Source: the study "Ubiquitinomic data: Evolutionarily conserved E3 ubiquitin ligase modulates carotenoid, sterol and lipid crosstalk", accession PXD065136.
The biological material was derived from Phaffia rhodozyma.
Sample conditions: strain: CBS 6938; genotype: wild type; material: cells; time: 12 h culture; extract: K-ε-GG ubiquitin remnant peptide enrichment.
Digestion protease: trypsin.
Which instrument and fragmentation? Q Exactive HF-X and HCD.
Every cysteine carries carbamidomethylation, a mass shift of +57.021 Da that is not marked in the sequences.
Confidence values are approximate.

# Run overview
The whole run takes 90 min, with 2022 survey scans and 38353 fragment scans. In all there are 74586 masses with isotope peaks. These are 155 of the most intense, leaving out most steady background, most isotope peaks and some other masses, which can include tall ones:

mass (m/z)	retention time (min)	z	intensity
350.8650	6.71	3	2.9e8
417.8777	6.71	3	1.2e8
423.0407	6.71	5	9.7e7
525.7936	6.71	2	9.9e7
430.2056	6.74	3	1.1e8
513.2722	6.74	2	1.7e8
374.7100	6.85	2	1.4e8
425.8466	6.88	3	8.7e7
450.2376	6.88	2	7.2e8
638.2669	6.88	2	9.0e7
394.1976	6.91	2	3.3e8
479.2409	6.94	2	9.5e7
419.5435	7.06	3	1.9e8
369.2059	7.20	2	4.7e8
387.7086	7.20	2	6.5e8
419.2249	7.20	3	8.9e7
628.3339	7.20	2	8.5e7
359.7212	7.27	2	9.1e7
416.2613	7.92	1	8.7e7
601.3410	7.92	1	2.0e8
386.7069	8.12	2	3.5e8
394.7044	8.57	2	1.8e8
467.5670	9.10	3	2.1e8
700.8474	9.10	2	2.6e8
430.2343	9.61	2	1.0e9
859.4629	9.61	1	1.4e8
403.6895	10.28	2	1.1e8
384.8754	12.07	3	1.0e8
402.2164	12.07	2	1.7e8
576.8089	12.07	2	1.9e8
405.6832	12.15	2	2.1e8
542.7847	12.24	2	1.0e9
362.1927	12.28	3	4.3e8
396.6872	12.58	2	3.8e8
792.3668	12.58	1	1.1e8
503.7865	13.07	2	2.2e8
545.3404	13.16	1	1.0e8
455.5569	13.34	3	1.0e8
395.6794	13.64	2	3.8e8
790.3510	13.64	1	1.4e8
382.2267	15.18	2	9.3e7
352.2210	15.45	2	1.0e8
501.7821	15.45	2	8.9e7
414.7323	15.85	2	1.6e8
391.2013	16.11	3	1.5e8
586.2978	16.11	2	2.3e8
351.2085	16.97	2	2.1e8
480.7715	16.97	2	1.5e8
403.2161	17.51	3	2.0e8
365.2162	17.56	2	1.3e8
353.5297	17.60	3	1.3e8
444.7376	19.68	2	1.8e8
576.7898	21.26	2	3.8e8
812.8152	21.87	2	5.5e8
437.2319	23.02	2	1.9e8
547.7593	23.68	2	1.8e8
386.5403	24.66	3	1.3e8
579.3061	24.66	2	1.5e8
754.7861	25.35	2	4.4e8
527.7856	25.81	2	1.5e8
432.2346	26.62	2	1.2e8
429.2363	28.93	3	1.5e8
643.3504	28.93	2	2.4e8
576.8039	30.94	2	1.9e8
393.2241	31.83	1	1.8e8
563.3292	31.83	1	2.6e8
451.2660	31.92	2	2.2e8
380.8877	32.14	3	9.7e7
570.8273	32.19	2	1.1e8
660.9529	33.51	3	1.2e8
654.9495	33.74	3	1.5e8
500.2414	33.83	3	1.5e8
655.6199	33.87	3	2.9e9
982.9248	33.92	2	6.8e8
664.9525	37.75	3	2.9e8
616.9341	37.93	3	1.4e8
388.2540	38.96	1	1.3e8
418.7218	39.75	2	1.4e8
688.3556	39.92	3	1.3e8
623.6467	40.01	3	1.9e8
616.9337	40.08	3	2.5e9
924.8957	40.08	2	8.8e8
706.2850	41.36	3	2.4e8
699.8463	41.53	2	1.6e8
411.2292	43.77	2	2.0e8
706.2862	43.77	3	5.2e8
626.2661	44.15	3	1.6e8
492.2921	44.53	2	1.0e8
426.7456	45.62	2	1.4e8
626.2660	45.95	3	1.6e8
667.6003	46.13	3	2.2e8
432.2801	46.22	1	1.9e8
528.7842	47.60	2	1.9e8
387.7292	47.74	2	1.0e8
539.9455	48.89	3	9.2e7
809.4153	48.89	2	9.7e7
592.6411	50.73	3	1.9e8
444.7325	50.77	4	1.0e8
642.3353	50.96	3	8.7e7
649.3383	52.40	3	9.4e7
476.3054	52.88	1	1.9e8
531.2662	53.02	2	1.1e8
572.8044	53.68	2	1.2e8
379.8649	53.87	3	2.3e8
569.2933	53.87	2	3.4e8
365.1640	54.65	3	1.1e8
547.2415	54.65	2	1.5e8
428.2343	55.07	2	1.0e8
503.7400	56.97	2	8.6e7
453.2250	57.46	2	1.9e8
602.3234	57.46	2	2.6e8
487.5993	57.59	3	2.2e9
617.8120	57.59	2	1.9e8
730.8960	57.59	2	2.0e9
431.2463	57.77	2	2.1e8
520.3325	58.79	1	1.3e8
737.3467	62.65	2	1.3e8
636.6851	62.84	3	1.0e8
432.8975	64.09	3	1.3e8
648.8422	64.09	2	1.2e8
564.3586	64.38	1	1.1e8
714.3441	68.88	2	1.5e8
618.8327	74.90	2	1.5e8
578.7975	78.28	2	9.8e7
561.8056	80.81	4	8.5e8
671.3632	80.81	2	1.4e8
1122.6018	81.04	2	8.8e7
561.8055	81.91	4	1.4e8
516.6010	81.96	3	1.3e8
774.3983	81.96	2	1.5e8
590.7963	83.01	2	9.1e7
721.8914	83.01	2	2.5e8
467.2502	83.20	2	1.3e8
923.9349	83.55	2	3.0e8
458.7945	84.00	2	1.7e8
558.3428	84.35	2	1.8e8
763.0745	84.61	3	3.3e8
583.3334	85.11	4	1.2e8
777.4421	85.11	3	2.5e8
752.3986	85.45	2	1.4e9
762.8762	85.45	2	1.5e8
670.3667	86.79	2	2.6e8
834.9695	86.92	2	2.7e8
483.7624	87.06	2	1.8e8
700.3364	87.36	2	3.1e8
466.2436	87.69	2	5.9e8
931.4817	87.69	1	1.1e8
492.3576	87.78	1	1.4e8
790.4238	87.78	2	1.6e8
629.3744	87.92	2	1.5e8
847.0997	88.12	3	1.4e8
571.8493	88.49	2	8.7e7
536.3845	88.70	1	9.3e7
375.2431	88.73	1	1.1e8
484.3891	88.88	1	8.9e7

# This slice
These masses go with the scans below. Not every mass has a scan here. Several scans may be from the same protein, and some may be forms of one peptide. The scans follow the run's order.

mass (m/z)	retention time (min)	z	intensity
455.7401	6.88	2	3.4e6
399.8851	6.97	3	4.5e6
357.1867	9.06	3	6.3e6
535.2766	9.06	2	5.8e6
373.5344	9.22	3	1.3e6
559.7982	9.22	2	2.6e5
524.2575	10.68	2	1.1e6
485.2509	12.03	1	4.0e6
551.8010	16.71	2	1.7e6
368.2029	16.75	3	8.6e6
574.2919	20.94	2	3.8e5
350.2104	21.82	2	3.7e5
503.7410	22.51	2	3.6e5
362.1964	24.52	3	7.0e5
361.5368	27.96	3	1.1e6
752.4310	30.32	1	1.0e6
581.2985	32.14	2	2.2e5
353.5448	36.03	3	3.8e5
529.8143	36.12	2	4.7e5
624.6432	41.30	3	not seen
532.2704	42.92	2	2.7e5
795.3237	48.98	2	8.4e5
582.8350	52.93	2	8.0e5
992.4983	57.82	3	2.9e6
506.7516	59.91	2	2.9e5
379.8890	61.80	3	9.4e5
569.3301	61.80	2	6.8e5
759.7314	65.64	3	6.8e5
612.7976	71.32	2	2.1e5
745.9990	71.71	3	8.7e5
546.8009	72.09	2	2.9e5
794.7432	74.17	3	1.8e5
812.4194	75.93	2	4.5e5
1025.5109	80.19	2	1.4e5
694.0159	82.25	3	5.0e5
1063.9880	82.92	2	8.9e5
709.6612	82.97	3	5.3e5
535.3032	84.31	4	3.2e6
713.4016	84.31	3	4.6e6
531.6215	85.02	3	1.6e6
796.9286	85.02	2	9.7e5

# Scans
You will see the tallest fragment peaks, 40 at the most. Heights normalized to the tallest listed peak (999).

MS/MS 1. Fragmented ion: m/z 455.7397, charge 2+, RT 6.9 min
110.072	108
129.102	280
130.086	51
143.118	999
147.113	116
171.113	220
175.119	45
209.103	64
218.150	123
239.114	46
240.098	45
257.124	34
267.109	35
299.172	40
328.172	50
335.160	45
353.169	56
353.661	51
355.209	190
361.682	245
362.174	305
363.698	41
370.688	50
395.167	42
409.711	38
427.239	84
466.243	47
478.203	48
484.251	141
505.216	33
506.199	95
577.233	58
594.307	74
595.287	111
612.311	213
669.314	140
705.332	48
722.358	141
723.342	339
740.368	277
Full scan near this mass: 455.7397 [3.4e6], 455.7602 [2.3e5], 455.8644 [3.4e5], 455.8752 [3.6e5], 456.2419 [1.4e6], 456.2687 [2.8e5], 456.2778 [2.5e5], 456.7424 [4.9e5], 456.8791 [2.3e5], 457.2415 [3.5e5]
Proposed sequence: GLQQEHAK (very high, 99%)
Source protein: Nucleosome assembly protein (A0A0F7SP80, Phaffia rhodozyma)
Explained peaks:
| m/z | ion |
|---|---|
| 143.118 | a2 |
| 723.342 | y6-NH3 |
| 362.174 | y6-NH3++ |
| 129.102 | y1-H2O |
| 740.368 | y6 |
| 361.682 | y6-H2O++ |
| 171.113 | b2 |
| 612.311 | y5 |
| 355.209 | y3 |
| 722.358 | y6-H2O |
| 484.251 | y4 |
| 218.150 | y2 |
| 147.113 | y1 |
| 595.287 | y5-NH3 |
| 110.072 | imm(H) |
| 209.103 | internal HA |
| 130.086 | y1-NH3 |
| 370.688 | y6++ |
| 466.243 | y4-H2O |
| 239.114 | internal EH-CO |
| 395.167 | internal QEH |
| 299.172 | b3 |
| 267.109 | internal EH |
| 257.124 | internal QQ |

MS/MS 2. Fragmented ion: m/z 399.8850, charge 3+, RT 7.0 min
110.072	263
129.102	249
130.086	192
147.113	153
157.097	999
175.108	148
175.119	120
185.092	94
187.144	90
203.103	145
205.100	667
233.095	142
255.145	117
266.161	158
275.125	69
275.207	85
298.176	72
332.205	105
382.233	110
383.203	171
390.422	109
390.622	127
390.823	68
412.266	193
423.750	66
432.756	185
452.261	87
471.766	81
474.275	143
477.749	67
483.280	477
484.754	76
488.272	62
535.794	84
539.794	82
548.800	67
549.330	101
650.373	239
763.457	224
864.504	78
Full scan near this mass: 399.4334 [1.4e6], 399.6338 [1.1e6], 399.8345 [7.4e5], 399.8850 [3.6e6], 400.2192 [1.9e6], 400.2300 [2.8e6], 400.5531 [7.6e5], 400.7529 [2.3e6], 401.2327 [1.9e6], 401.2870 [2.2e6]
Proposed sequence: TMTTLTHHKK (very high, 99%)
Source protein: Pre-mRNA-splicing factor PRP46 (A0A0F7SX99, Phaffia rhodozyma)
Explained peaks:
| m/z | ion |
|---|---|
| 205.100 | a2 |
| 483.280 | y8++ |
| 110.072 | imm(H) |
| 129.102 | y1-H2O |
| 650.373 | y5 |
| 763.457 | y6 |
| 412.266 | y3 |
| 130.086 | y1-NH3 |
| 432.756 | y7++ |
| 266.161 | internal HK |
| 147.113 | y1 |
| 175.108 | internal TT-CO |
| 203.103 | internal TT |
| 474.275 | y8-H2O++ |
| 233.095 | b2 |
| 382.233 | y6++ |
| 549.330 | y4 |
| 185.092 | internal TT-H2O |
| 275.207 | y2 |
| 539.794 | y9-H2O++ |
| 864.504 | y7 |
| 275.125 | internal HH |
| 548.800 | y9++ |
| 423.750 | y7-H2O++ |

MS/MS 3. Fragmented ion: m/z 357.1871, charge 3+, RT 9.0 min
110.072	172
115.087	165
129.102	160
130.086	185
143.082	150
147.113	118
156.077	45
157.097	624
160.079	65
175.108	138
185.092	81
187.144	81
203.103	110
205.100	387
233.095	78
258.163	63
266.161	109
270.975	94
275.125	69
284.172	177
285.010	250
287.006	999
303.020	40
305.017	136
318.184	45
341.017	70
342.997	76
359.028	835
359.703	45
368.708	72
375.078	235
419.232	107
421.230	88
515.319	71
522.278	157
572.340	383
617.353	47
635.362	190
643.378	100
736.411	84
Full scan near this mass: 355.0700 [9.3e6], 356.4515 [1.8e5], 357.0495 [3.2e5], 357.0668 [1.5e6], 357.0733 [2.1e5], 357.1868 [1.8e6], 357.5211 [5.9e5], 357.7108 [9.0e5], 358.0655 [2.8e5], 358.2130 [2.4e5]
Relative to scan 2, the neutral mass is about 128.09 Da lighter. Recurring here: that scan's b2 and y1. Moved by the same mass, divided by the ion's charge: scan 2's y3 to 284.172 (y2 here), y4 to 421.230 (y3 here), y5 to 522.278 (y4 here), y6 to 635.362 (y5 here), y6++ to 318.184 (y5++ here).
Proposed sequence: TMTTLTHHK (very high, 99%)
Source protein: Pre-mRNA-splicing factor PRP46 (A0A0F7SX99, Phaffia rhodozyma)
Explained peaks:
| m/z | ion |
|---|---|
| 205.100 | a2 |
| 635.362 | y5 |
| 130.086 | y1-NH3 |
| 284.172 | y2 |
| 110.072 | imm(H) |
| 129.102 | y1-H2O |
| 522.278 | y4 |
| 147.113 | y1 |
| 266.161 | y2-H2O |
| 419.232 | y7++ |
| 421.230 | y3 |
| 736.411 | y6 |
| 233.095 | b2 |
| 368.708 | y6++ |
| 617.353 | y5-H2O |
| 318.184 | y5++ |
| 359.703 | y6-H2O++ |

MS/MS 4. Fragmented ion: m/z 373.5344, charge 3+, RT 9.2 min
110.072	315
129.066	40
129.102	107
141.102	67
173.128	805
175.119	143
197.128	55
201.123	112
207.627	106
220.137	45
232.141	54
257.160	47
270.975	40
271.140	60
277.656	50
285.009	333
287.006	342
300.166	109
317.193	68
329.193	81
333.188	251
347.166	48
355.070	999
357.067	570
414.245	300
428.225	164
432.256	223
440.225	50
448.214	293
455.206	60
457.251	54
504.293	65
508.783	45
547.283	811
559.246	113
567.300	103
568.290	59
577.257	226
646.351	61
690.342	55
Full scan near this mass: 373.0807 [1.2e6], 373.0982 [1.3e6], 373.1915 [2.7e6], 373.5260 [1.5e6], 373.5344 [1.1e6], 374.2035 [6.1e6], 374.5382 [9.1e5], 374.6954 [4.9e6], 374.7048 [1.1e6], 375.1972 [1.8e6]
Proposed sequence: HM(ox)AVLHPAAR (very high, 99%)
Source protein: T-complex protein 1 subunit delta (A0A0F7SVP9, Phaffia rhodozyma)
Explained peaks:
| m/z | ion |
|---|---|
| 110.072 | imm(H) |
| 414.245 | y4 |
| 175.119 | y1 |
| 300.166 | y3-NH3 |
| 207.627 | y4++ |
| 317.193 | y3 |
| 504.293 | b5-CH4SO |
| 455.206 | b4 |
| 568.290 | b5 |

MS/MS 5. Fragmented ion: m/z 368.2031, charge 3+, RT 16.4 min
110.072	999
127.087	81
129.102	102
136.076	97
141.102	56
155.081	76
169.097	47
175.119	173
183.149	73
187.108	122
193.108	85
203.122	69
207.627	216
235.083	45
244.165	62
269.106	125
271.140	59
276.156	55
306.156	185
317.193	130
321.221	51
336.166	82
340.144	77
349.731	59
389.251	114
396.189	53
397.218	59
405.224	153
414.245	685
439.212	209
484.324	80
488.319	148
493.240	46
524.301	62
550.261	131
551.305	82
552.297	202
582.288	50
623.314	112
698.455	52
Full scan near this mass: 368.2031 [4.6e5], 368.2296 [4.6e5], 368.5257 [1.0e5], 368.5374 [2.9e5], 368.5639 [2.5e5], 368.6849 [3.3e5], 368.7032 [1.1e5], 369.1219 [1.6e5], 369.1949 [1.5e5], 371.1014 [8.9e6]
Compared with scan 4, this peptide measures about 15.99 Da lighter. The peaks in common include scan 4's y1, y3, y4 and y4++. Shifted by that mass: that scan's b4 to 439.212, b5 to 552.297.
Proposed sequence: HMAVLHPAAR (very high, 99%)
Source protein: T-complex protein 1 subunit delta (A0A0F7SVP9, Phaffia rhodozyma)
Explained peaks:
| m/z | ion |
|---|---|
| 110.072 | imm(H) |
| 414.245 | y4 |
| 207.627 | y4++ |
| 439.212 | b4 |
| 552.297 | b5 |
| 306.156 | internal HPA |
| 175.119 | y1 |
| 317.193 | y3 |
| 269.106 | b2 |
| 551.305 | y5 |
| 340.144 | b3 |
| 524.301 | a5 |
| 397.218 | y4-NH3 |
| 141.102 | internal PA-CO |
| 276.156 | y5++ |
| 169.097 | internal PA |

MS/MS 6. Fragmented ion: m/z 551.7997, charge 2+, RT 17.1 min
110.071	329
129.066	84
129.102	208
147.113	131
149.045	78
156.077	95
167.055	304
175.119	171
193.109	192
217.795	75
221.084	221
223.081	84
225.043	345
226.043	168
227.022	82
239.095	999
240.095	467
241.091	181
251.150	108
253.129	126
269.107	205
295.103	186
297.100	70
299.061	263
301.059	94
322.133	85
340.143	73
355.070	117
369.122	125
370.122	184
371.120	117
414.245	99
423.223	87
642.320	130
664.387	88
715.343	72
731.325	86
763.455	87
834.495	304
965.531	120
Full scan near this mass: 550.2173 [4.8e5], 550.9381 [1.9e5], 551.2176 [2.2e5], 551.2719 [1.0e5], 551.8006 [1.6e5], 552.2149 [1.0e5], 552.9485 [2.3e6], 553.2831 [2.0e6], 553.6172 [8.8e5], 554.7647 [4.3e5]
The same neutral mass as scan 5, at another charge. The peaks in common include scan 5's b2, b3, y1 and y4.
Proposed sequence: HMAVLHPAAR (very high, 99%)
Source protein: T-complex protein 1 subunit delta (A0A0F7SVP9, Phaffia rhodozyma)
Explained peaks:
| m/z | ion |
|---|---|
| 110.071 | imm(H) |
| 834.495 | y8 |
| 269.107 | b2 |
| 175.119 | y1 |
| 965.531 | y9 |
| 414.245 | y4 |
| 664.387 | y6 |
| 763.455 | y7 |
| 322.133 | b3-H2O |
| 340.143 | b3 |

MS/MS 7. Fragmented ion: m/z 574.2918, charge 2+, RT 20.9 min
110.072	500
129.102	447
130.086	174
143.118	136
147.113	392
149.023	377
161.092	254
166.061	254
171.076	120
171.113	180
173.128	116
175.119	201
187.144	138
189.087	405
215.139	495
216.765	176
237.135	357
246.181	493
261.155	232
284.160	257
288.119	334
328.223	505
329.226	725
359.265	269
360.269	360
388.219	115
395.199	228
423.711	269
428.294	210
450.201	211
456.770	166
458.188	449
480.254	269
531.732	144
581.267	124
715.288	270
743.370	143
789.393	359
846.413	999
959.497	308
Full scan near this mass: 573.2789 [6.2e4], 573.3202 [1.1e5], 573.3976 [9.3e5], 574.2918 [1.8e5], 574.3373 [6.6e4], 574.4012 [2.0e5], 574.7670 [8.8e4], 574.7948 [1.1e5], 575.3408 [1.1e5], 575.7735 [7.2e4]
Proposed sequence: TSLGPK(gg)GMDK (very high, 99%)
Source protein: T-complex protein 1 subunit delta (A0A0F7SVP9, Phaffia rhodozyma)
Explained peaks:
| m/z | ion |
|---|---|
| 846.413 | y7 |
| 129.102 | y1-H2O |
| 189.087 | b2 |
| 147.113 | y1 |
| 789.393 | y6 |
| 959.497 | y8 |
| 423.711 | y7++ |
| 480.254 | y8++ |
| 284.160 | b3-H2O |
| 161.092 | a2 |
| 395.199 | y6++ |
| 450.201 | y4 |
| 130.086 | y1-NH3 |
| 171.076 | b2-H2O |

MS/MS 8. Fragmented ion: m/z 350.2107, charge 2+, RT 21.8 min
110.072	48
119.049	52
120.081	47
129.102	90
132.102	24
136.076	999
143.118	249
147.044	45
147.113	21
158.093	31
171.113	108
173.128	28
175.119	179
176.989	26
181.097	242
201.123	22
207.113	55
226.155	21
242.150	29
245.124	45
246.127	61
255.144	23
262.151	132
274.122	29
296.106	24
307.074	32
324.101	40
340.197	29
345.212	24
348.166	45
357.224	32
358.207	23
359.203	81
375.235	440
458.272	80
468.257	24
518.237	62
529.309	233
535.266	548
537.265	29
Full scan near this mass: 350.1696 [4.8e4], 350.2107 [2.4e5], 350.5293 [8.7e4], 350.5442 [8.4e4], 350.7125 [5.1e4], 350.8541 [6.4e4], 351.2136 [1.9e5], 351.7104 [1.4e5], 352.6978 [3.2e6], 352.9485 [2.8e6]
Proposed sequence: GLAVSPR (high, 90%)
Source protein: Pre-mRNA-splicing factor PRP46 (A0A0F7SX99, Phaffia rhodozyma)
Explained peaks:
| m/z | ion |
|---|---|
| 143.118 | a2 |
| 529.309 | y5 |
| 175.119 | y1 |
| 171.113 | b2 |
| 359.203 | y3 |
| 458.272 | y4 |
| 158.093 | y1-NH3 |
| 242.150 | b3 |
| 255.144 | y2-NH3 |

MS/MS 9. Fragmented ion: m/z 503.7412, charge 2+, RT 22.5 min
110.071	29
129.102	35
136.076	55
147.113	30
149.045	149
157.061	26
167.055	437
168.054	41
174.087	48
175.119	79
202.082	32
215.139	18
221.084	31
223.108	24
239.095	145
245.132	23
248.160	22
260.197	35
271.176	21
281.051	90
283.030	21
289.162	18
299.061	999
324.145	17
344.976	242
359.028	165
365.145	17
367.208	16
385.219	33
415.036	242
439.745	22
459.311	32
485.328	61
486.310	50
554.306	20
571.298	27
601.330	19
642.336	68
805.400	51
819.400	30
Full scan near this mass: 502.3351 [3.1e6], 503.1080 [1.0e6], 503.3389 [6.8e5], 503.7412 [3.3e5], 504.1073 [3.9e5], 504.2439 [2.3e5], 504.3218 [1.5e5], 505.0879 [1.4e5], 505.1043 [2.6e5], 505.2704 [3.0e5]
Proposed sequence: NSYAWHTK (high, 90%)
Source protein: 5' nucleotidase (A0A0F7SUZ8, Phaffia rhodozyma)
Explained peaks:
| m/z | ion |
|---|---|
| 642.336 | y5 |
| 136.076 | imm(Y) |
| 805.400 | y6 |
| 174.087 | a2 |
| 129.102 | y1-H2O |
| 385.219 | y3 |
| 202.082 | b2 |
| 147.113 | y1 |
| 110.071 | imm(H) |
| 571.298 | y4 |
| 248.160 | y2 |
| 365.145 | b3 |
| 367.208 | y3-H2O |

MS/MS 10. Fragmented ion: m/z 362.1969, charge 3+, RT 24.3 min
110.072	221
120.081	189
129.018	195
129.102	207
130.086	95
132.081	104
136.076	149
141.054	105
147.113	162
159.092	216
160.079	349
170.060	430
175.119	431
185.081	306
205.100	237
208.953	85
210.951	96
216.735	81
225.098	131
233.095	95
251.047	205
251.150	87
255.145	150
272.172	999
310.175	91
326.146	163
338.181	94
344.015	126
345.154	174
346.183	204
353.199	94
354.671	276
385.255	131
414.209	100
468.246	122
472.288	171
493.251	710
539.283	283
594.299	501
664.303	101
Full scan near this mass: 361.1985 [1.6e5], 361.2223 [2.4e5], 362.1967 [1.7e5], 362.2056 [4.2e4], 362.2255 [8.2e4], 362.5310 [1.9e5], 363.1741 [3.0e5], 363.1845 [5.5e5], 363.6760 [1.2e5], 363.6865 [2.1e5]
Proposed sequence: TSHLSSSLPR (very high, 99%)
Source protein: Uncharacterized protein (A0A0F7SRJ6, Phaffia rhodozyma)
Explained peaks:
| m/z | ion |
|---|---|
| 272.172 | y2 |
| 175.119 | y1 |
| 110.072 | imm(H) |
| 472.288 | y4 |
| 326.146 | b3 |
| 255.145 | y2-NH3 |
| 385.255 | y3 |
| 338.181 | internal SHL |

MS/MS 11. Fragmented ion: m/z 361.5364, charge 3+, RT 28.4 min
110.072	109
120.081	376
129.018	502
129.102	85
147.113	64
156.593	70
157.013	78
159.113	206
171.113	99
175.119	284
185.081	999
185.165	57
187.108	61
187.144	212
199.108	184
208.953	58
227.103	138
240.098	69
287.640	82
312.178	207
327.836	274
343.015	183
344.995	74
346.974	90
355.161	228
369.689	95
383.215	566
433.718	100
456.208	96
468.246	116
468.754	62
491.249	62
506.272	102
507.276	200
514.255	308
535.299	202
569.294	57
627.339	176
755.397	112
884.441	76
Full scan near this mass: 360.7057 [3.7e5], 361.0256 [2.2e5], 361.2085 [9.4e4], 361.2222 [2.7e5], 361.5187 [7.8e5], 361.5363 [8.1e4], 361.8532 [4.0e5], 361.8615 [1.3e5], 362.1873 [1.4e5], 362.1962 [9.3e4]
Proposed sequence: QIAPGQGNLGK (low, 45%)
Source protein: Thiamin/hydroxymethyl pyrimidine-binding protein-like, putative (A0A0F7SKI2, Phaffia rhodozyma), if the peptide is right
Explained peaks:
| m/z | ion |
|---|---|
| 159.113 | y3++ |
| 129.102 | y1-H2O |
| 147.113 | y1 |
| 187.108 | y2-NH3 |

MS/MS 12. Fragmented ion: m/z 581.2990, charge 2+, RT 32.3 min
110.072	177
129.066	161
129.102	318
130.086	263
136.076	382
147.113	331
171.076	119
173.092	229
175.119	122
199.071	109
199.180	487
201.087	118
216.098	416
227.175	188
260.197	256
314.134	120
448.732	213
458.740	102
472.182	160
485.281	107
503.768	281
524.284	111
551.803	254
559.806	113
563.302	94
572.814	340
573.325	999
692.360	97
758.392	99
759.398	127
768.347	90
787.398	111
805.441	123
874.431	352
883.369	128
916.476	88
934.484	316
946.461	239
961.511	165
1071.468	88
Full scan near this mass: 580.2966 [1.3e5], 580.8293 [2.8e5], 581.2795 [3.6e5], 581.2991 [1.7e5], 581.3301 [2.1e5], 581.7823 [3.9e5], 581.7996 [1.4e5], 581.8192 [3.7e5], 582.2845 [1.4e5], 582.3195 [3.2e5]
Proposed sequence: AEGTDIK(gg)WK (low, 45%)
Source protein: Nucleosome assembly protein (A0A0F7SP80, Phaffia rhodozyma), if the peptide is right
Explained peaks:
| m/z | ion |
|---|---|
| 147.113 | y1 |
| 129.102 | y1-H2O |
| 130.086 | y1-NH3 |
| 173.092 | a2 |
| 961.511 | y7 |
| 201.087 | b2 |

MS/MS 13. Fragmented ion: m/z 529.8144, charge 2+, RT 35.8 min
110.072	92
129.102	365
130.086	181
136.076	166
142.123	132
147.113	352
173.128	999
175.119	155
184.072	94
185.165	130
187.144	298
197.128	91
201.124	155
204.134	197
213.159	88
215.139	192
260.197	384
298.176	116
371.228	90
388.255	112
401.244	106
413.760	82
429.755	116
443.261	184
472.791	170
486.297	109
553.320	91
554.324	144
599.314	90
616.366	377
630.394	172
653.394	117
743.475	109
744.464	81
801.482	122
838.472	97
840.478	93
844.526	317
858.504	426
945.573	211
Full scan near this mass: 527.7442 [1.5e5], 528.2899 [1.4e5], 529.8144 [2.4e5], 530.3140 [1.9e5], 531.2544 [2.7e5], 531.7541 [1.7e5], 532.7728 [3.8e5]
Proposed sequence: SLK(gg)NIELK (very high, 99%)
Source protein: Nucleosome assembly protein (A0A0F7SP80, Phaffia rhodozyma)
Explained peaks:
| m/z | ion |
|---|---|
| 173.128 | a2 |
| 858.504 | y6 |
| 260.197 | y2 |
| 616.366 | y5 |
| 129.102 | y1-H2O |
| 147.113 | y1 |
| 443.261 | b3 |
| 130.086 | y1-NH3 |
| 201.124 | b2 |
| 429.755 | y6++ |
| 486.297 | y7++ |
| 371.228 | y3-H2O |
| 599.314 | internal K(gg)NIE |

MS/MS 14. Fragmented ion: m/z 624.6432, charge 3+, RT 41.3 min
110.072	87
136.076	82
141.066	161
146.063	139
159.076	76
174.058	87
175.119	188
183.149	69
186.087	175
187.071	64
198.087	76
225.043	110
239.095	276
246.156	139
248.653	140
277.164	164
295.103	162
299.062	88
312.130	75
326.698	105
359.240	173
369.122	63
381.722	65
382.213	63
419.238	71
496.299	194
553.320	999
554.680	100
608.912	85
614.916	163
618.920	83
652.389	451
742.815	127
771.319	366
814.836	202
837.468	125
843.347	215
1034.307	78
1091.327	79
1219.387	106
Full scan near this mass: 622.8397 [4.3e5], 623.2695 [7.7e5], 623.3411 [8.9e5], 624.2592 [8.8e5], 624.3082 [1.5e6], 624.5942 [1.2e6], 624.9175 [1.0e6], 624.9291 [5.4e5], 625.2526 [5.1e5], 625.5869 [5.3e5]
Proposed sequence: not identified

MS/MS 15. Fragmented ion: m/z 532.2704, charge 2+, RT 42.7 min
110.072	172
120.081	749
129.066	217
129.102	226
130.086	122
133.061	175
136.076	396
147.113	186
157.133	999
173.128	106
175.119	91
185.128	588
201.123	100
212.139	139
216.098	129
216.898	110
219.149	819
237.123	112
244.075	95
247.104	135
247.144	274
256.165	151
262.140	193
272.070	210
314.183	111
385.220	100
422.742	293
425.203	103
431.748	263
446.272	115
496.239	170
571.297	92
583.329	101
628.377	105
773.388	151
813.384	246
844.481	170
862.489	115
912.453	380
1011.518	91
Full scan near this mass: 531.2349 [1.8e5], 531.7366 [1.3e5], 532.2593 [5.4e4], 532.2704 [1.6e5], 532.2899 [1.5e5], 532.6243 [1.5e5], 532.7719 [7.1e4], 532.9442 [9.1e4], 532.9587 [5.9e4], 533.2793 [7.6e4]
Proposed sequence: FVAK(gg)AWNN (very low, 35%)
Source protein: 5' nucleotidase (A0A0F7SUZ8, Phaffia rhodozyma), if the peptide is right
Explained peaks:
| m/z | ion |
|---|---|
| 219.149 | a2 |
| 120.081 | imm(F) |
| 247.144 | b2 |
| 133.061 | y1 |
| 247.104 | y2 |
| 385.220 | internal AK(gg)A |
| 571.297 | internal AK(gg)AW |

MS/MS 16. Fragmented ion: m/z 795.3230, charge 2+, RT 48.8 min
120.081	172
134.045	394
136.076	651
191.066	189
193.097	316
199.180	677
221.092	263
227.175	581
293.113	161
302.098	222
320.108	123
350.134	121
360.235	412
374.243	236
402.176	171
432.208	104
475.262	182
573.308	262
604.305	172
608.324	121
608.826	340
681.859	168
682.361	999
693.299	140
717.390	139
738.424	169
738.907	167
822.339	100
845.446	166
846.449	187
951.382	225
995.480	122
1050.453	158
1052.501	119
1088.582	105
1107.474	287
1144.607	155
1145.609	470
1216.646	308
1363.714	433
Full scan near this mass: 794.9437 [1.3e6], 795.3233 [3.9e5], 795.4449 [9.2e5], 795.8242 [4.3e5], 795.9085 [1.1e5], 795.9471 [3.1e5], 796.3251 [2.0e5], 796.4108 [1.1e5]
Proposed sequence: TYHYQEEVGYEGD (very high, 99%)
Source protein: Nucleosome assembly protein (A0A0F7SP80, Phaffia rhodozyma)
Explained peaks:
| m/z | ion |
|---|---|
| 136.076 | imm(Y) |
| 134.045 | y1 |
| 1107.474 | b9 |
| 951.382 | b7 |
| 302.098 | y3-H2O |
| 191.066 | y2 |
| 402.176 | b3 |
| 1050.453 | b8 |
| 693.299 | b5 |
| 320.108 | y3 |
| 350.134 | internal GYE |
| 822.339 | b6 |

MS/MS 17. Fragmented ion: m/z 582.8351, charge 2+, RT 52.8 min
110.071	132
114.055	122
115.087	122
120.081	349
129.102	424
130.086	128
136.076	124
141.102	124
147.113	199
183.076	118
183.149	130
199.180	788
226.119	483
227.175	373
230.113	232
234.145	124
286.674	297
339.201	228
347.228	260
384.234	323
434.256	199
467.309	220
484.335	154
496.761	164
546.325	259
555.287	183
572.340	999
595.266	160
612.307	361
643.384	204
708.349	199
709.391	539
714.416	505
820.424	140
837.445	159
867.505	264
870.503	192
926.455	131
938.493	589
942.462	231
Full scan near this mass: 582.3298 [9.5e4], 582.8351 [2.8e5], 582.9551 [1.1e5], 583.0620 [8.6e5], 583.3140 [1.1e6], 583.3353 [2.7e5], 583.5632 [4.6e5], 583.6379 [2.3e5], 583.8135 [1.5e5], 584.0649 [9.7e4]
Proposed sequence: LLTQYGQTLK (very high, 99%)
Source protein: T-complex protein 1 subunit delta (A0A0F7SVP9, Phaffia rhodozyma)
Explained peaks:
| m/z | ion |
|---|---|
| 199.180 | a2 |
| 938.493 | y8 |
| 709.391 | y6 |
| 129.102 | y1-H2O |
| 227.175 | b2 |
| 546.325 | y5 |
| 147.113 | y1 |
| 837.445 | y7 |
| 820.424 | y7-NH3 |
| 130.086 | y1-NH3 |
| 136.076 | imm(Y) |

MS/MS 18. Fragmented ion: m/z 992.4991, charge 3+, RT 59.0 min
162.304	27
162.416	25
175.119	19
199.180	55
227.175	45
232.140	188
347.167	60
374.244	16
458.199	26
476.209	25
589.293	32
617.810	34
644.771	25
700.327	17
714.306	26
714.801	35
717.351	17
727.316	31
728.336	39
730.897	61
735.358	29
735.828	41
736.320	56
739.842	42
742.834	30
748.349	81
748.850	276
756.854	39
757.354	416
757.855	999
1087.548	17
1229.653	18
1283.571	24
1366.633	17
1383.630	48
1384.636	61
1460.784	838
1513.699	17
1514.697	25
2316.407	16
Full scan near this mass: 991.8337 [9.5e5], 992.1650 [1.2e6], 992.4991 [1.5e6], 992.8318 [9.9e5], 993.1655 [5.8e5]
Proposed sequence: none found

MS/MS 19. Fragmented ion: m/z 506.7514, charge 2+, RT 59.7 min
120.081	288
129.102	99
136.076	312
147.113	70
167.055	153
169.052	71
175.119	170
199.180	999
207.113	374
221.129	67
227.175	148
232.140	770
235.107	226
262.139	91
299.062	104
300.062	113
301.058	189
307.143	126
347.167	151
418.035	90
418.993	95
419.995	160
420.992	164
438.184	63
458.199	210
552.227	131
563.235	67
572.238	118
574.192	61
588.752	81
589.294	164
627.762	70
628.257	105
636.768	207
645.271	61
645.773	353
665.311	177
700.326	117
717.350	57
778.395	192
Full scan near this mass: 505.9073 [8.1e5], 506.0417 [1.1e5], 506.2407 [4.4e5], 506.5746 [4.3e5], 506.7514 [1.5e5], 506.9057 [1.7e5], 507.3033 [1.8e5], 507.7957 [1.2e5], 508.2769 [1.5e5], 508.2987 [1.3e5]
Proposed sequence: AYLLNMCK (very high, 99%)
Source protein: T-complex protein 1 subunit delta (A0A0F7SVP9, Phaffia rhodozyma)
Explained peaks:
| m/z | ion |
|---|---|
| 207.113 | a2 |
| 136.076 | imm(Y) |
| 235.107 | b2 |
| 778.395 | y6 |
| 665.311 | y5 |
| 552.227 | y4 |
| 307.143 | y2 |
| 129.102 | y1-H2O |
| 147.113 | y1 |
| 438.184 | y3 |

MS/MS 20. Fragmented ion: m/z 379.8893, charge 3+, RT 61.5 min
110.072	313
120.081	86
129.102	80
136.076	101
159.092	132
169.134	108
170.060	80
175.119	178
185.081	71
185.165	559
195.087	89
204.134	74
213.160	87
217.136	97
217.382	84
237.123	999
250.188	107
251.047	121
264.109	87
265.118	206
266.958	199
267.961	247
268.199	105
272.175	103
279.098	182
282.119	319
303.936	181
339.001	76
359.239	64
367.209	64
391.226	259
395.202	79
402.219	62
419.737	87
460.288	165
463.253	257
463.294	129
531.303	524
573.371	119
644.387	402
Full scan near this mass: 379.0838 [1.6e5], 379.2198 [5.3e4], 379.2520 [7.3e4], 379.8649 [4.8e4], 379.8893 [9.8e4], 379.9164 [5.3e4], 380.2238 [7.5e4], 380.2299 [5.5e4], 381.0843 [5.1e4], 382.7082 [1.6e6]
Proposed sequence: VISGHLGWIR (very high, 99%)
Source protein: Pre-mRNA-splicing factor PRP46 (A0A0F7SX99, Phaffia rhodozyma)
Explained peaks:
| m/z | ion |
|---|---|
| 185.165 | a2 |
| 531.303 | y4 |
| 644.387 | y5 |
| 282.119 | internal SGH |
| 110.072 | imm(H) |
| 391.226 | y6++ |
| 463.253 | y8++ |
| 175.119 | y1 |
| 159.092 | imm(W) |
| 264.109 | internal SGH-H2O |
| 213.160 | b2 |
| 419.737 | y7++ |
| 395.202 | internal ISGH |

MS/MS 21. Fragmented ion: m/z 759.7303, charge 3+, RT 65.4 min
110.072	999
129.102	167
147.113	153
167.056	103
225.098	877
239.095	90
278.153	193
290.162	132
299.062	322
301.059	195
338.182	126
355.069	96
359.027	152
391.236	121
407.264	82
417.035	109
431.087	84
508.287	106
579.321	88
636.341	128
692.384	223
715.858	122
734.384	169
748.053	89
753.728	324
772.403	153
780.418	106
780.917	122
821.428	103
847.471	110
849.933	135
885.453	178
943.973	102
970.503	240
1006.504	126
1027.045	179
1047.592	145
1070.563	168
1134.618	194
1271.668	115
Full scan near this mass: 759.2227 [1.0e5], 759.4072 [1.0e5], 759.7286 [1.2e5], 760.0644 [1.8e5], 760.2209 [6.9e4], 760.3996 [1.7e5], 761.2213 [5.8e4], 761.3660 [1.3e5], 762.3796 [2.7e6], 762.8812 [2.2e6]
Proposed sequence: HSIGLAGQGGQHSSLLSQQLMK (very high, 99%)
Source protein: Pre-mRNA-splicing factor PRP46 (A0A0F7SX99, Phaffia rhodozyma)
Explained peaks:
| m/z | ion |
|---|---|
| 110.072 | imm(H) |
| 225.098 | b2 |
| 753.728 | parent-H2O+++ |
| 970.503 | y19++ |
| 1134.618 | y10 |
| 278.153 | y2 |
| 1027.045 | y20++ |
| 885.453 | y17++ |
| 734.384 | y6 |
| 1070.563 | y21++ |
| 129.102 | y1-H2O |
| 147.113 | y1 |
| 772.403 | b16++ |
| 1047.592 | y9 |
| 849.933 | y16++ |
| 290.162 | b6++ |
| 636.341 | b7 |
| 1006.504 | b11 |
| 338.182 | b3 |
| 715.858 | b15++ |
| 391.236 | y3 |
| 1271.668 | y11 |
| 847.471 | y7 |
| 508.287 | b5 |
| 821.428 | b9 |
| 943.973 | b19++ |
| 579.321 | b6 |

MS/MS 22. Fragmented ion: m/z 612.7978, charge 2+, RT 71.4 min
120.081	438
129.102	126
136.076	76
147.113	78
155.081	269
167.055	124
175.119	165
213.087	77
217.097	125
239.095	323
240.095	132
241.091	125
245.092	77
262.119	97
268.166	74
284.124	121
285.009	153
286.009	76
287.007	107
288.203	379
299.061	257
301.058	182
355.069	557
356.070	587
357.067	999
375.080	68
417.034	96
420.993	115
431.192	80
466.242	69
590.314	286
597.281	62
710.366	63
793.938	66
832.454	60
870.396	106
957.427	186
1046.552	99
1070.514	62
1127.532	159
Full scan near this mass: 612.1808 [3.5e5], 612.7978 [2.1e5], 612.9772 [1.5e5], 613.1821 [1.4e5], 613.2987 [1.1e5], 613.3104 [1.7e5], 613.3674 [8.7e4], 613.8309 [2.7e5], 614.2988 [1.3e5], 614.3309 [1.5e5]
Proposed sequence: no reliable match

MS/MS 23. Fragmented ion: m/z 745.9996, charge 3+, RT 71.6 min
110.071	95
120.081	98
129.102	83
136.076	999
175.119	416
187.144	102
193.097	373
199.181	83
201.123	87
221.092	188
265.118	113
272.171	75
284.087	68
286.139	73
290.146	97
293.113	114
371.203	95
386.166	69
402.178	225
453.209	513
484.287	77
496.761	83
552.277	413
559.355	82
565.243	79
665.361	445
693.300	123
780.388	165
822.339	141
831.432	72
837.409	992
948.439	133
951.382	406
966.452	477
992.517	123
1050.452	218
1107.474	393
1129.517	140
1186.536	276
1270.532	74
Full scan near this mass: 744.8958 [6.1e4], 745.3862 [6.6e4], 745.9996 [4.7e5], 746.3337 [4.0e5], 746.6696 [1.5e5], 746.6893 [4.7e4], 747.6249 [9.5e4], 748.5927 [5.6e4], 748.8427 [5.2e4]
Compared with scan 16, the neutral mass is about 646.35 Da heavier. Shared peaks include that scan's b3, b5, b6, b7, b8 and b9. Moved by the same mass: that scan's y1 to 780.388 (y6 here), y2 to 837.409 (y7 here), y3 to 966.452 (y8 here).
Proposed sequence: TYHYQEEVGYEGDLVYDR (very high, 99%)
Source protein: Nucleosome assembly protein (A0A0F7SP80, Phaffia rhodozyma)
Explained peaks:
| m/z | ion |
|---|---|
| 136.076 | imm(Y) |
| 837.409 | y7 |
| 453.209 | y3 |
| 966.452 | y8 |
| 665.361 | y5 |
| 175.119 | y1 |
| 552.277 | y4 |
| 951.382 | b7 |
| 1107.474 | b9 |
| 193.097 | internal GY-CO |
| 1186.536 | y10 |
| 402.178 | b3 |
| 1050.452 | b8 |
| 221.092 | internal GY |
| 780.388 | y6 |
| 822.339 | b6 |
| 1129.517 | y9 |
| 948.439 | y8-H2O |
| 693.300 | b5 |
| 293.113 | internal YE |
| 265.118 | b2 |
| 290.146 | y2 |
| 110.071 | imm(H) |
| 565.243 | b4 |
| 1270.532 | b10 |
| 286.139 | internal EVG |

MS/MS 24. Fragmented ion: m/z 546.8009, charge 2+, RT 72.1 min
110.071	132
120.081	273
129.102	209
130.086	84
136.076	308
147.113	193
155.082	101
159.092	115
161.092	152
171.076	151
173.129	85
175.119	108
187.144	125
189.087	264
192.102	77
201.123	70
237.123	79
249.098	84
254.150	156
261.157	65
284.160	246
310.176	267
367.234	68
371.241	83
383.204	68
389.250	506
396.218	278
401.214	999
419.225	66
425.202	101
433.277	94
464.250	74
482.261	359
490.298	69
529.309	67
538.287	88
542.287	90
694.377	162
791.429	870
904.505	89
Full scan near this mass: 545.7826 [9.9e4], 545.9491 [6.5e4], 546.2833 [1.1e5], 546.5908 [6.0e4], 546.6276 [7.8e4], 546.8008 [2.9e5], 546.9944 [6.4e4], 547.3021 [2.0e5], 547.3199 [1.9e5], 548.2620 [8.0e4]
Proposed sequence: TSLPGVLDYK (very high, 99%)
Source protein: ubiquitinyl hydrolase 1 (A0A0F7SFZ9, Phaffia rhodozyma)
Explained peaks:
| m/z | ion |
|---|---|
| 791.429 | y7 |
| 482.261 | internal PGVLD |
| 136.076 | imm(Y) |
| 396.218 | y7++ |
| 310.176 | y2 |
| 189.087 | b2 |
| 284.160 | b3-H2O |
| 129.102 | y1-H2O |
| 147.113 | y1 |
| 694.377 | y6 |
| 254.150 | internal PGV |
| 161.092 | a2 |
| 171.076 | b2-H2O |
| 155.082 | internal PG |
| 425.202 | y3 |
| 904.505 | y8 |
| 538.287 | y4 |
| 173.129 | internal SL-CO |
| 130.086 | y1-NH3 |
| 201.123 | internal SL |
| 367.234 | internal LPGV |

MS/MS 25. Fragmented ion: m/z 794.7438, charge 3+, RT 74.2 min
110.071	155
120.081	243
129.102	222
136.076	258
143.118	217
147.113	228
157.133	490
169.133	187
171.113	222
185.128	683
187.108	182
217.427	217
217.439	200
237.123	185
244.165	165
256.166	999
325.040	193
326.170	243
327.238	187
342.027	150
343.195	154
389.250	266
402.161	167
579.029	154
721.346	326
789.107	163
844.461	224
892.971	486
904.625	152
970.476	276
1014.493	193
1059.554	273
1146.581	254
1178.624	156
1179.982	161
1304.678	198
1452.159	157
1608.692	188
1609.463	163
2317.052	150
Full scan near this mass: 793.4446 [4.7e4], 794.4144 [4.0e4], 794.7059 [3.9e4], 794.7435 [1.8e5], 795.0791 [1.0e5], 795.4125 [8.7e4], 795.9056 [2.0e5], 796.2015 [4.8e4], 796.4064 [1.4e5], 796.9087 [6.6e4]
Proposed sequence: ALAVSPVEYSFASGSAGGNNIK(gg)K isolated at M+1 (high, 85%)
Source protein: Pre-mRNA-splicing factor PRP46 (A0A0F7SX99, Phaffia rhodozyma)
Explained peaks:
| m/z | ion |
|---|---|
| 256.166 | b3 |
| 185.128 | b2 |
| 157.133 | a2 |
| 970.476 | y18++ |
| 1059.554 | y10 |
| 389.250 | y2 |
| 136.076 | imm(Y) |
| 1146.581 | y11 |
| 120.081 | imm(F) |
| 326.170 | internal PVE |
| 147.113 | y1 |
| 844.461 | y7 |
| 129.102 | y1-H2O |
| 171.113 | internal AV |
| 143.118 | internal AV-CO |
| 187.108 | internal VS |

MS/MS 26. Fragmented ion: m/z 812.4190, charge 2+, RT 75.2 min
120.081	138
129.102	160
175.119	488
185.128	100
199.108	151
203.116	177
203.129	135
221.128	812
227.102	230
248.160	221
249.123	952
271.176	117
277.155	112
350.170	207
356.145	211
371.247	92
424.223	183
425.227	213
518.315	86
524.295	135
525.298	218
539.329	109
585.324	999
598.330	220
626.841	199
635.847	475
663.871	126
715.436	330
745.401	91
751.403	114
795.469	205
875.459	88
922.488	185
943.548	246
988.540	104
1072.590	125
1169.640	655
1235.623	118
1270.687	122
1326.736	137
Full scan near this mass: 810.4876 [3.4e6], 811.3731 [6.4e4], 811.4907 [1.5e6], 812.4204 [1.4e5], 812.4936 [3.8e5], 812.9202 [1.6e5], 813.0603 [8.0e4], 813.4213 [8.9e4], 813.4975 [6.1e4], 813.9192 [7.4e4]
Proposed sequence: no reliable match

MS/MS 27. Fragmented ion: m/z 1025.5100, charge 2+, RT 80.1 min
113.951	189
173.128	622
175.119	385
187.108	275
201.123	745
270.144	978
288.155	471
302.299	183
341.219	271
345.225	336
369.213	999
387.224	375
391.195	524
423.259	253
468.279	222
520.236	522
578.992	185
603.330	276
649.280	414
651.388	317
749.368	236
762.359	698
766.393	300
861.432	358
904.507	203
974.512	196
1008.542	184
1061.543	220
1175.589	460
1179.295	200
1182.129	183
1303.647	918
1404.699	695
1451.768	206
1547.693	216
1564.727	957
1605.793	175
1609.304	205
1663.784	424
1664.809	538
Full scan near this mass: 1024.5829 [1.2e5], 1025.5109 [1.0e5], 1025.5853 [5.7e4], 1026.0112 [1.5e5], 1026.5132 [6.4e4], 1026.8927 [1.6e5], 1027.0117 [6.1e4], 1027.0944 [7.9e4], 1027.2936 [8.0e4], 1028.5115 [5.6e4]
Proposed sequence: TVSVVCTGANSLVLEESER (very high, 99%)
Source protein: T-complex protein 1 subunit delta (A0A0F7SVP9, Phaffia rhodozyma)
Explained peaks:
| m/z | ion |
|---|---|
| 369.213 | b4-H2O |
| 270.144 | b3-H2O |
| 1564.727 | y14 |
| 1303.647 | y12 |
| 201.123 | b2 |
| 762.359 | y6 |
| 1404.699 | y13 |
| 173.128 | a2 |
| 391.195 | y3 |
| 520.236 | y4 |
| 288.155 | b3 |
| 1175.589 | y10 |
| 1663.784 | y15 |
| 649.280 | y5 |
| 175.119 | y1 |
| 387.224 | b4 |
| 861.432 | y7 |
| 187.108 | internal VS |
| 468.279 | b5-H2O |
| 1061.543 | y9 |
| 1547.693 | y14-NH3 |
| 974.512 | y8 |

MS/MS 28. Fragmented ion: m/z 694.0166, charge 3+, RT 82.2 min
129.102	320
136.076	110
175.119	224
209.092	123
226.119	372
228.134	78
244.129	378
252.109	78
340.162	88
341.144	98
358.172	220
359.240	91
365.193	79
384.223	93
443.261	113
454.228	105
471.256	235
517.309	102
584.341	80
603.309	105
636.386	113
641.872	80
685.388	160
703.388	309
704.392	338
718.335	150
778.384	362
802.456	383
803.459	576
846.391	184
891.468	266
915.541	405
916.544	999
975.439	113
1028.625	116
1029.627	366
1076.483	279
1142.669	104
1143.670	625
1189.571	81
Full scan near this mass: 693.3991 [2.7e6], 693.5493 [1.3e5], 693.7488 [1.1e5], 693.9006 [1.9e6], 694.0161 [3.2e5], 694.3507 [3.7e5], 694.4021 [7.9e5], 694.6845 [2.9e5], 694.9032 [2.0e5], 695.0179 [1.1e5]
Proposed sequence: NHIGINELITEQDEDALR (very high, 99%)
Source protein: Nucleosome assembly protein (A0A0F7SP80, Phaffia rhodozyma)
Explained peaks:
| m/z | ion |
|---|---|
| 778.384 | b7 |
| 1076.483 | y9 |
| 891.468 | b8 |
| 175.119 | y1 |
| 846.391 | y7 |
| 718.335 | y6 |
| 975.439 | y8 |
| 603.309 | y5 |
| 359.240 | y3 |
| 1189.571 | y10 |
| 365.193 | b3 |
| 252.109 | b2 |
Apparently also in the isolation window: DKNIIVWQLTR/2 at m/z 693.40, with b2 244.129, b3 358.172, b4 471.256, y4 517.309, b5 584.341, y5 703.388, y6 802.456, y7 915.541, y8 1028.625, y9 1142.669

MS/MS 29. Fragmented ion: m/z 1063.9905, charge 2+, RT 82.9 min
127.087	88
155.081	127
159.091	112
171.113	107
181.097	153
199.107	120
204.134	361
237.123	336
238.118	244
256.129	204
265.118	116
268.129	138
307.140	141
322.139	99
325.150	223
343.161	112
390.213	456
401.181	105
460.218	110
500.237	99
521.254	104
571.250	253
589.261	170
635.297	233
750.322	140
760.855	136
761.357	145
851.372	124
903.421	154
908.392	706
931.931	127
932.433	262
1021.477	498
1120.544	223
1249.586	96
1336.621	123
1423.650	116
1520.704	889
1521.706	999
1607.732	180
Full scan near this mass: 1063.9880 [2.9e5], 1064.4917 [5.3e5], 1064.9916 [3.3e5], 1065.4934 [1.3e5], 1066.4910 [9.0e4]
Proposed sequence: TYGPTSPSSEVLGTDNMWGK (very high, 99%)
Source protein: 5' nucleotidase (A0A0F7SUZ8, Phaffia rhodozyma)
Explained peaks:
| m/z | ion |
|---|---|
| 1521.706 | y14 13C |
| 1520.704 | y14 |
| 908.392 | y8 |
| 1021.477 | y9 |
| 390.213 | y3 |
| 204.134 | y2 |
| 237.123 | a2 |
| 932.433 | y18++ 13C |
| 238.118 | internal GPT-H2O |
| 635.297 | y5 |
| 1120.544 | y10 |
| 256.129 | internal GPT |
| 1607.732 | y15 |
| 589.261 | b6-H2O |
| 903.421 | y17++ |
| 181.097 | internal PT-H2O |
| 761.357 | y14++ 13C |
| 750.322 | y6 |
| 760.855 | y14++ |
| 931.931 | y18++ |
| 155.081 | internal GP |
| 851.372 | y7 |
| 1336.621 | y12 |
| 199.107 | internal PT |
| 1423.650 | y13 |
| 265.118 | b2 |
| 159.091 | imm(W) |
| 343.161 | internal GPTS |
| 171.113 | internal LG |
| 401.181 | b4-H2O |
| 521.254 | y4 |
| 500.237 | internal PSSEV |
| 322.139 | b3 |
| 1249.586 | y11 |
| 127.087 | internal GP-CO |

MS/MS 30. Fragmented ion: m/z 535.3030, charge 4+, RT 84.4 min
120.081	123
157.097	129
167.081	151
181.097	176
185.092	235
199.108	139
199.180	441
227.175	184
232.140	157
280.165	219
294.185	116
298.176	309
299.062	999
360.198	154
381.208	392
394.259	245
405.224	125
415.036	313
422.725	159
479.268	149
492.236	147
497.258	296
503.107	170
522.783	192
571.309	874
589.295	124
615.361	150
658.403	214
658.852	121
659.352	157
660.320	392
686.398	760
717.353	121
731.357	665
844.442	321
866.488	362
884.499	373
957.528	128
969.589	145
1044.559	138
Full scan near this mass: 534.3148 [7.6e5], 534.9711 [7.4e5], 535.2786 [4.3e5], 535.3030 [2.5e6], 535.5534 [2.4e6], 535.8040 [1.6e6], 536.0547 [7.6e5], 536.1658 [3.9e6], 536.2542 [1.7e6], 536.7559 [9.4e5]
Proposed sequence: TFRPLAPTIPSLLAYHNAR (very high, 99%)
Source protein: tRNA (adenine(58)-N(1))-methyltransferase non-catalytic subunit TRM6 (A0A0F7SH12, Phaffia rhodozyma)
Explained peaks:
| m/z | ion |
|---|---|
| 571.309 | y10++ |
| 686.398 | b6 |
| 731.357 | y6 |
| 199.180 | internal LL-CO |
| 660.320 | y5 |
| 381.208 | y10+++ |
| 884.499 | b8 |
| 866.488 | b8-H2O |
| 844.442 | y7 |
| 298.176 | internal IPS |
| 497.258 | y4 |
| 185.092 | internal PS |
| 280.165 | internal IPS-H2O |
| 658.403 | a6 |
| 522.783 | y9++ |
| 227.175 | internal LL |
| 181.097 | internal PT-H2O |
| 422.725 | y7++ |
| 360.198 | y3 |
| 167.081 | internal PS-H2O |
| 615.361 | b5 |
| 479.268 | y8++ |
| 199.108 | internal PT |
| 1044.559 | y9 |
| 157.097 | internal PS-CO |
| 957.528 | y8 |
| 405.224 | b3 |
| 120.081 | imm(F) |

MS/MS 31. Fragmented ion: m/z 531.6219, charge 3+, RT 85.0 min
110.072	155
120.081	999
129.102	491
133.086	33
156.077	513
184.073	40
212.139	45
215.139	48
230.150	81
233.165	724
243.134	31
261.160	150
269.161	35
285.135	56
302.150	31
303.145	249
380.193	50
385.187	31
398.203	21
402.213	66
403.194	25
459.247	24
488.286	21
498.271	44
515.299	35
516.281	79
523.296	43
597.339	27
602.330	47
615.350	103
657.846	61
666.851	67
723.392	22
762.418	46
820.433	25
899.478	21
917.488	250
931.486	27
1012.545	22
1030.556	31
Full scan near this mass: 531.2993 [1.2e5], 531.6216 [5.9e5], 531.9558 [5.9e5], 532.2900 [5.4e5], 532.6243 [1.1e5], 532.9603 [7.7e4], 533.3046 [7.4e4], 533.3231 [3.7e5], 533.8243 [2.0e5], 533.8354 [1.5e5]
Proposed sequence: FLEGTKPGFTLVFH (very high, 99%)
Source protein: Nucleosome assembly protein (A0A0F7SP80, Phaffia rhodozyma)
Explained peaks:
| m/z | ion |
|---|---|
| 120.081 | imm(F) |
| 233.165 | a2 |
| 156.077 | y1 |
| 917.488 | y8 |
| 303.145 | y2 |
| 110.072 | imm(H) |
| 261.160 | b2 |
| 615.350 | internal PGFTLV |
| 230.150 | internal TK |
| 516.281 | internal PGFTL |
| 666.851 | y12++ |
| 402.213 | y3 |
| 657.846 | y12-H2O++ |
| 285.135 | y2-H2O |
| 215.139 | internal TL |
| 602.330 | y11++ |
| 212.139 | internal TK-H2O |
| 523.296 | y9++ |
| 515.299 | y4 |
| 302.150 | internal PGF |
| 243.134 | internal LE |
| 820.433 | y7 |
| 459.247 | y8++ |
| 723.392 | y13++ |
| 899.478 | y8-H2O |

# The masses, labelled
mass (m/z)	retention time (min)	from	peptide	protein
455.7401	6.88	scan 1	GLQQEHAK	Nucleosome assembly protein (A0A0F7SP80)
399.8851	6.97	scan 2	TMTTLTHHKK	Pre-mRNA-splicing factor PRP46 (A0A0F7SX99)
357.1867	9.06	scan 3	TMTTLTHHK	Pre-mRNA-splicing factor PRP46 (A0A0F7SX99)
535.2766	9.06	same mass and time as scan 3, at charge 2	TMTTLTHHK	Pre-mRNA-splicing factor PRP46 (A0A0F7SX99)
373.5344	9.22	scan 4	HM(ox)AVLHPAAR	T-complex protein 1 subunit delta (A0A0F7SVP9)
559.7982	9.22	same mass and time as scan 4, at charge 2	HM(ox)AVLHPAAR	T-complex protein 1 subunit delta (A0A0F7SVP9)
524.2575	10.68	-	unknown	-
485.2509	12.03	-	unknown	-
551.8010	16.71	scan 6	HMAVLHPAAR	T-complex protein 1 subunit delta (A0A0F7SVP9)
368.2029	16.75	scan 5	HMAVLHPAAR	T-complex protein 1 subunit delta (A0A0F7SVP9)
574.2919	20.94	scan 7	TSLGPK(gg)GMDK	T-complex protein 1 subunit delta (A0A0F7SVP9)
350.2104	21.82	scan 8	GLAVSPR	Pre-mRNA-splicing factor PRP46 (A0A0F7SX99)
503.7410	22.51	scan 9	NSYAWHTK	5' nucleotidase (A0A0F7SUZ8)
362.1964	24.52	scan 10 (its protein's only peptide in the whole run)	TSHLSSSLPR	Uncharacterized protein (A0A0F7SRJ6) (rests on one peptide)
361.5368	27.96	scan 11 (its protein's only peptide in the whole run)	QIAPGQGNLGK (only a guess)	Thiamin/hydroxymethyl pyrimidine-binding protein-like, putative (A0A0F7SKI2), if the peptide is right (rests on one peptide)
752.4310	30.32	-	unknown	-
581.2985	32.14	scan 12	AEGTDIK(gg)WK (only a guess)	Nucleosome assembly protein (A0A0F7SP80), if the peptide is right
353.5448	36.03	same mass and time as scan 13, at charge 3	SLK(gg)NIELK	Nucleosome assembly protein (A0A0F7SP80)
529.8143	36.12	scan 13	SLK(gg)NIELK	Nucleosome assembly protein (A0A0F7SP80)
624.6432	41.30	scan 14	unknown	-
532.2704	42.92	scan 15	FVAK(gg)AWNN (only a guess)	5' nucleotidase (A0A0F7SUZ8), if the peptide is right
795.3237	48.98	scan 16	TYHYQEEVGYEGD	Nucleosome assembly protein (A0A0F7SP80)
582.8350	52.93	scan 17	LLTQYGQTLK	T-complex protein 1 subunit delta (A0A0F7SVP9)
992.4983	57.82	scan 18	unknown	-
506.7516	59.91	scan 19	AYLLNMCK	T-complex protein 1 subunit delta (A0A0F7SVP9)
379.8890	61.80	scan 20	VISGHLGWIR	Pre-mRNA-splicing factor PRP46 (A0A0F7SX99)
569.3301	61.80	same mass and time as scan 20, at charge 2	VISGHLGWIR	Pre-mRNA-splicing factor PRP46 (A0A0F7SX99)
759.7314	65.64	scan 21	HSIGLAGQGGQHSSLLSQQLMK	Pre-mRNA-splicing factor PRP46 (A0A0F7SX99)
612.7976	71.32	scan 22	unknown	-
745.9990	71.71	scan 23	TYHYQEEVGYEGDLVYDR	Nucleosome assembly protein (A0A0F7SP80)
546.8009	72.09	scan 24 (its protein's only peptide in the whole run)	TSLPGVLDYK	ubiquitinyl hydrolase 1 (A0A0F7SFZ9) (rests on one peptide)
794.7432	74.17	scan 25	ALAVSPVEYSFASGSAGGNNIK(gg)K isolated at M+1	Pre-mRNA-splicing factor PRP46 (A0A0F7SX99)
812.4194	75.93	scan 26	unknown	-
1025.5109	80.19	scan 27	TVSVVCTGANSLVLEESER	T-complex protein 1 subunit delta (A0A0F7SVP9)
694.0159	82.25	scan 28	NHIGINELITEQDEDALR	Nucleosome assembly protein (A0A0F7SP80)
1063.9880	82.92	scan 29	TYGPTSPSSEVLGTDNMWGK	5' nucleotidase (A0A0F7SUZ8)
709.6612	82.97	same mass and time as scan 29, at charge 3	TYGPTSPSSEVLGTDNMWGK	5' nucleotidase (A0A0F7SUZ8)
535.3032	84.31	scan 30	TFRPLAPTIPSLLAYHNAR	tRNA (adenine(58)-N(1))-methyltransferase non-catalytic subunit TRM6 (A0A0F7SH12)
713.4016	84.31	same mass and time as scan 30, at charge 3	TFRPLAPTIPSLLAYHNAR	tRNA (adenine(58)-N(1))-methyltransferase non-catalytic subunit TRM6 (A0A0F7SH12)
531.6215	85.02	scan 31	FLEGTKPGFTLVFH	Nucleosome assembly protein (A0A0F7SP80)
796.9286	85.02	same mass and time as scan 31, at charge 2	FLEGTKPGFTLVFH	Nucleosome assembly protein (A0A0F7SP80)

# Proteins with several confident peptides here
- Scans 1, 13, 16, 23, 28 and 31: 6 peptides of Nucleosome assembly protein (A0A0F7SP80, Phaffia rhodozyma). These scans cover residues 93-100, 182-221 and 236-253 of its 400 residues. Scan 12 may belong here too.
- Scans 2, 3, 8, 20, 21 and 25: 6 peptides of Pre-mRNA-splicing factor PRP46 (A0A0F7SX99, Phaffia rhodozyma). These scans cover residues 123-144, 164-173, 216-222, 329-338 and 342-364 of its 460 residues.
- Scans 4, 5, 6, 7, 17, 19 and 27: 5 peptides of T-complex protein 1 subunit delta (A0A0F7SVP9, Phaffia rhodozyma). These scans cover residues 41-50, 71-80, 273-280, 376-394 and 426-435 of its 530 residues.
- Scans 9 and 29: 2 peptides of 5' nucleotidase (A0A0F7SUZ8, Phaffia rhodozyma). These scans cover residues 306-313 and 574-593 of its 601 residues. Scan 15 may belong here too.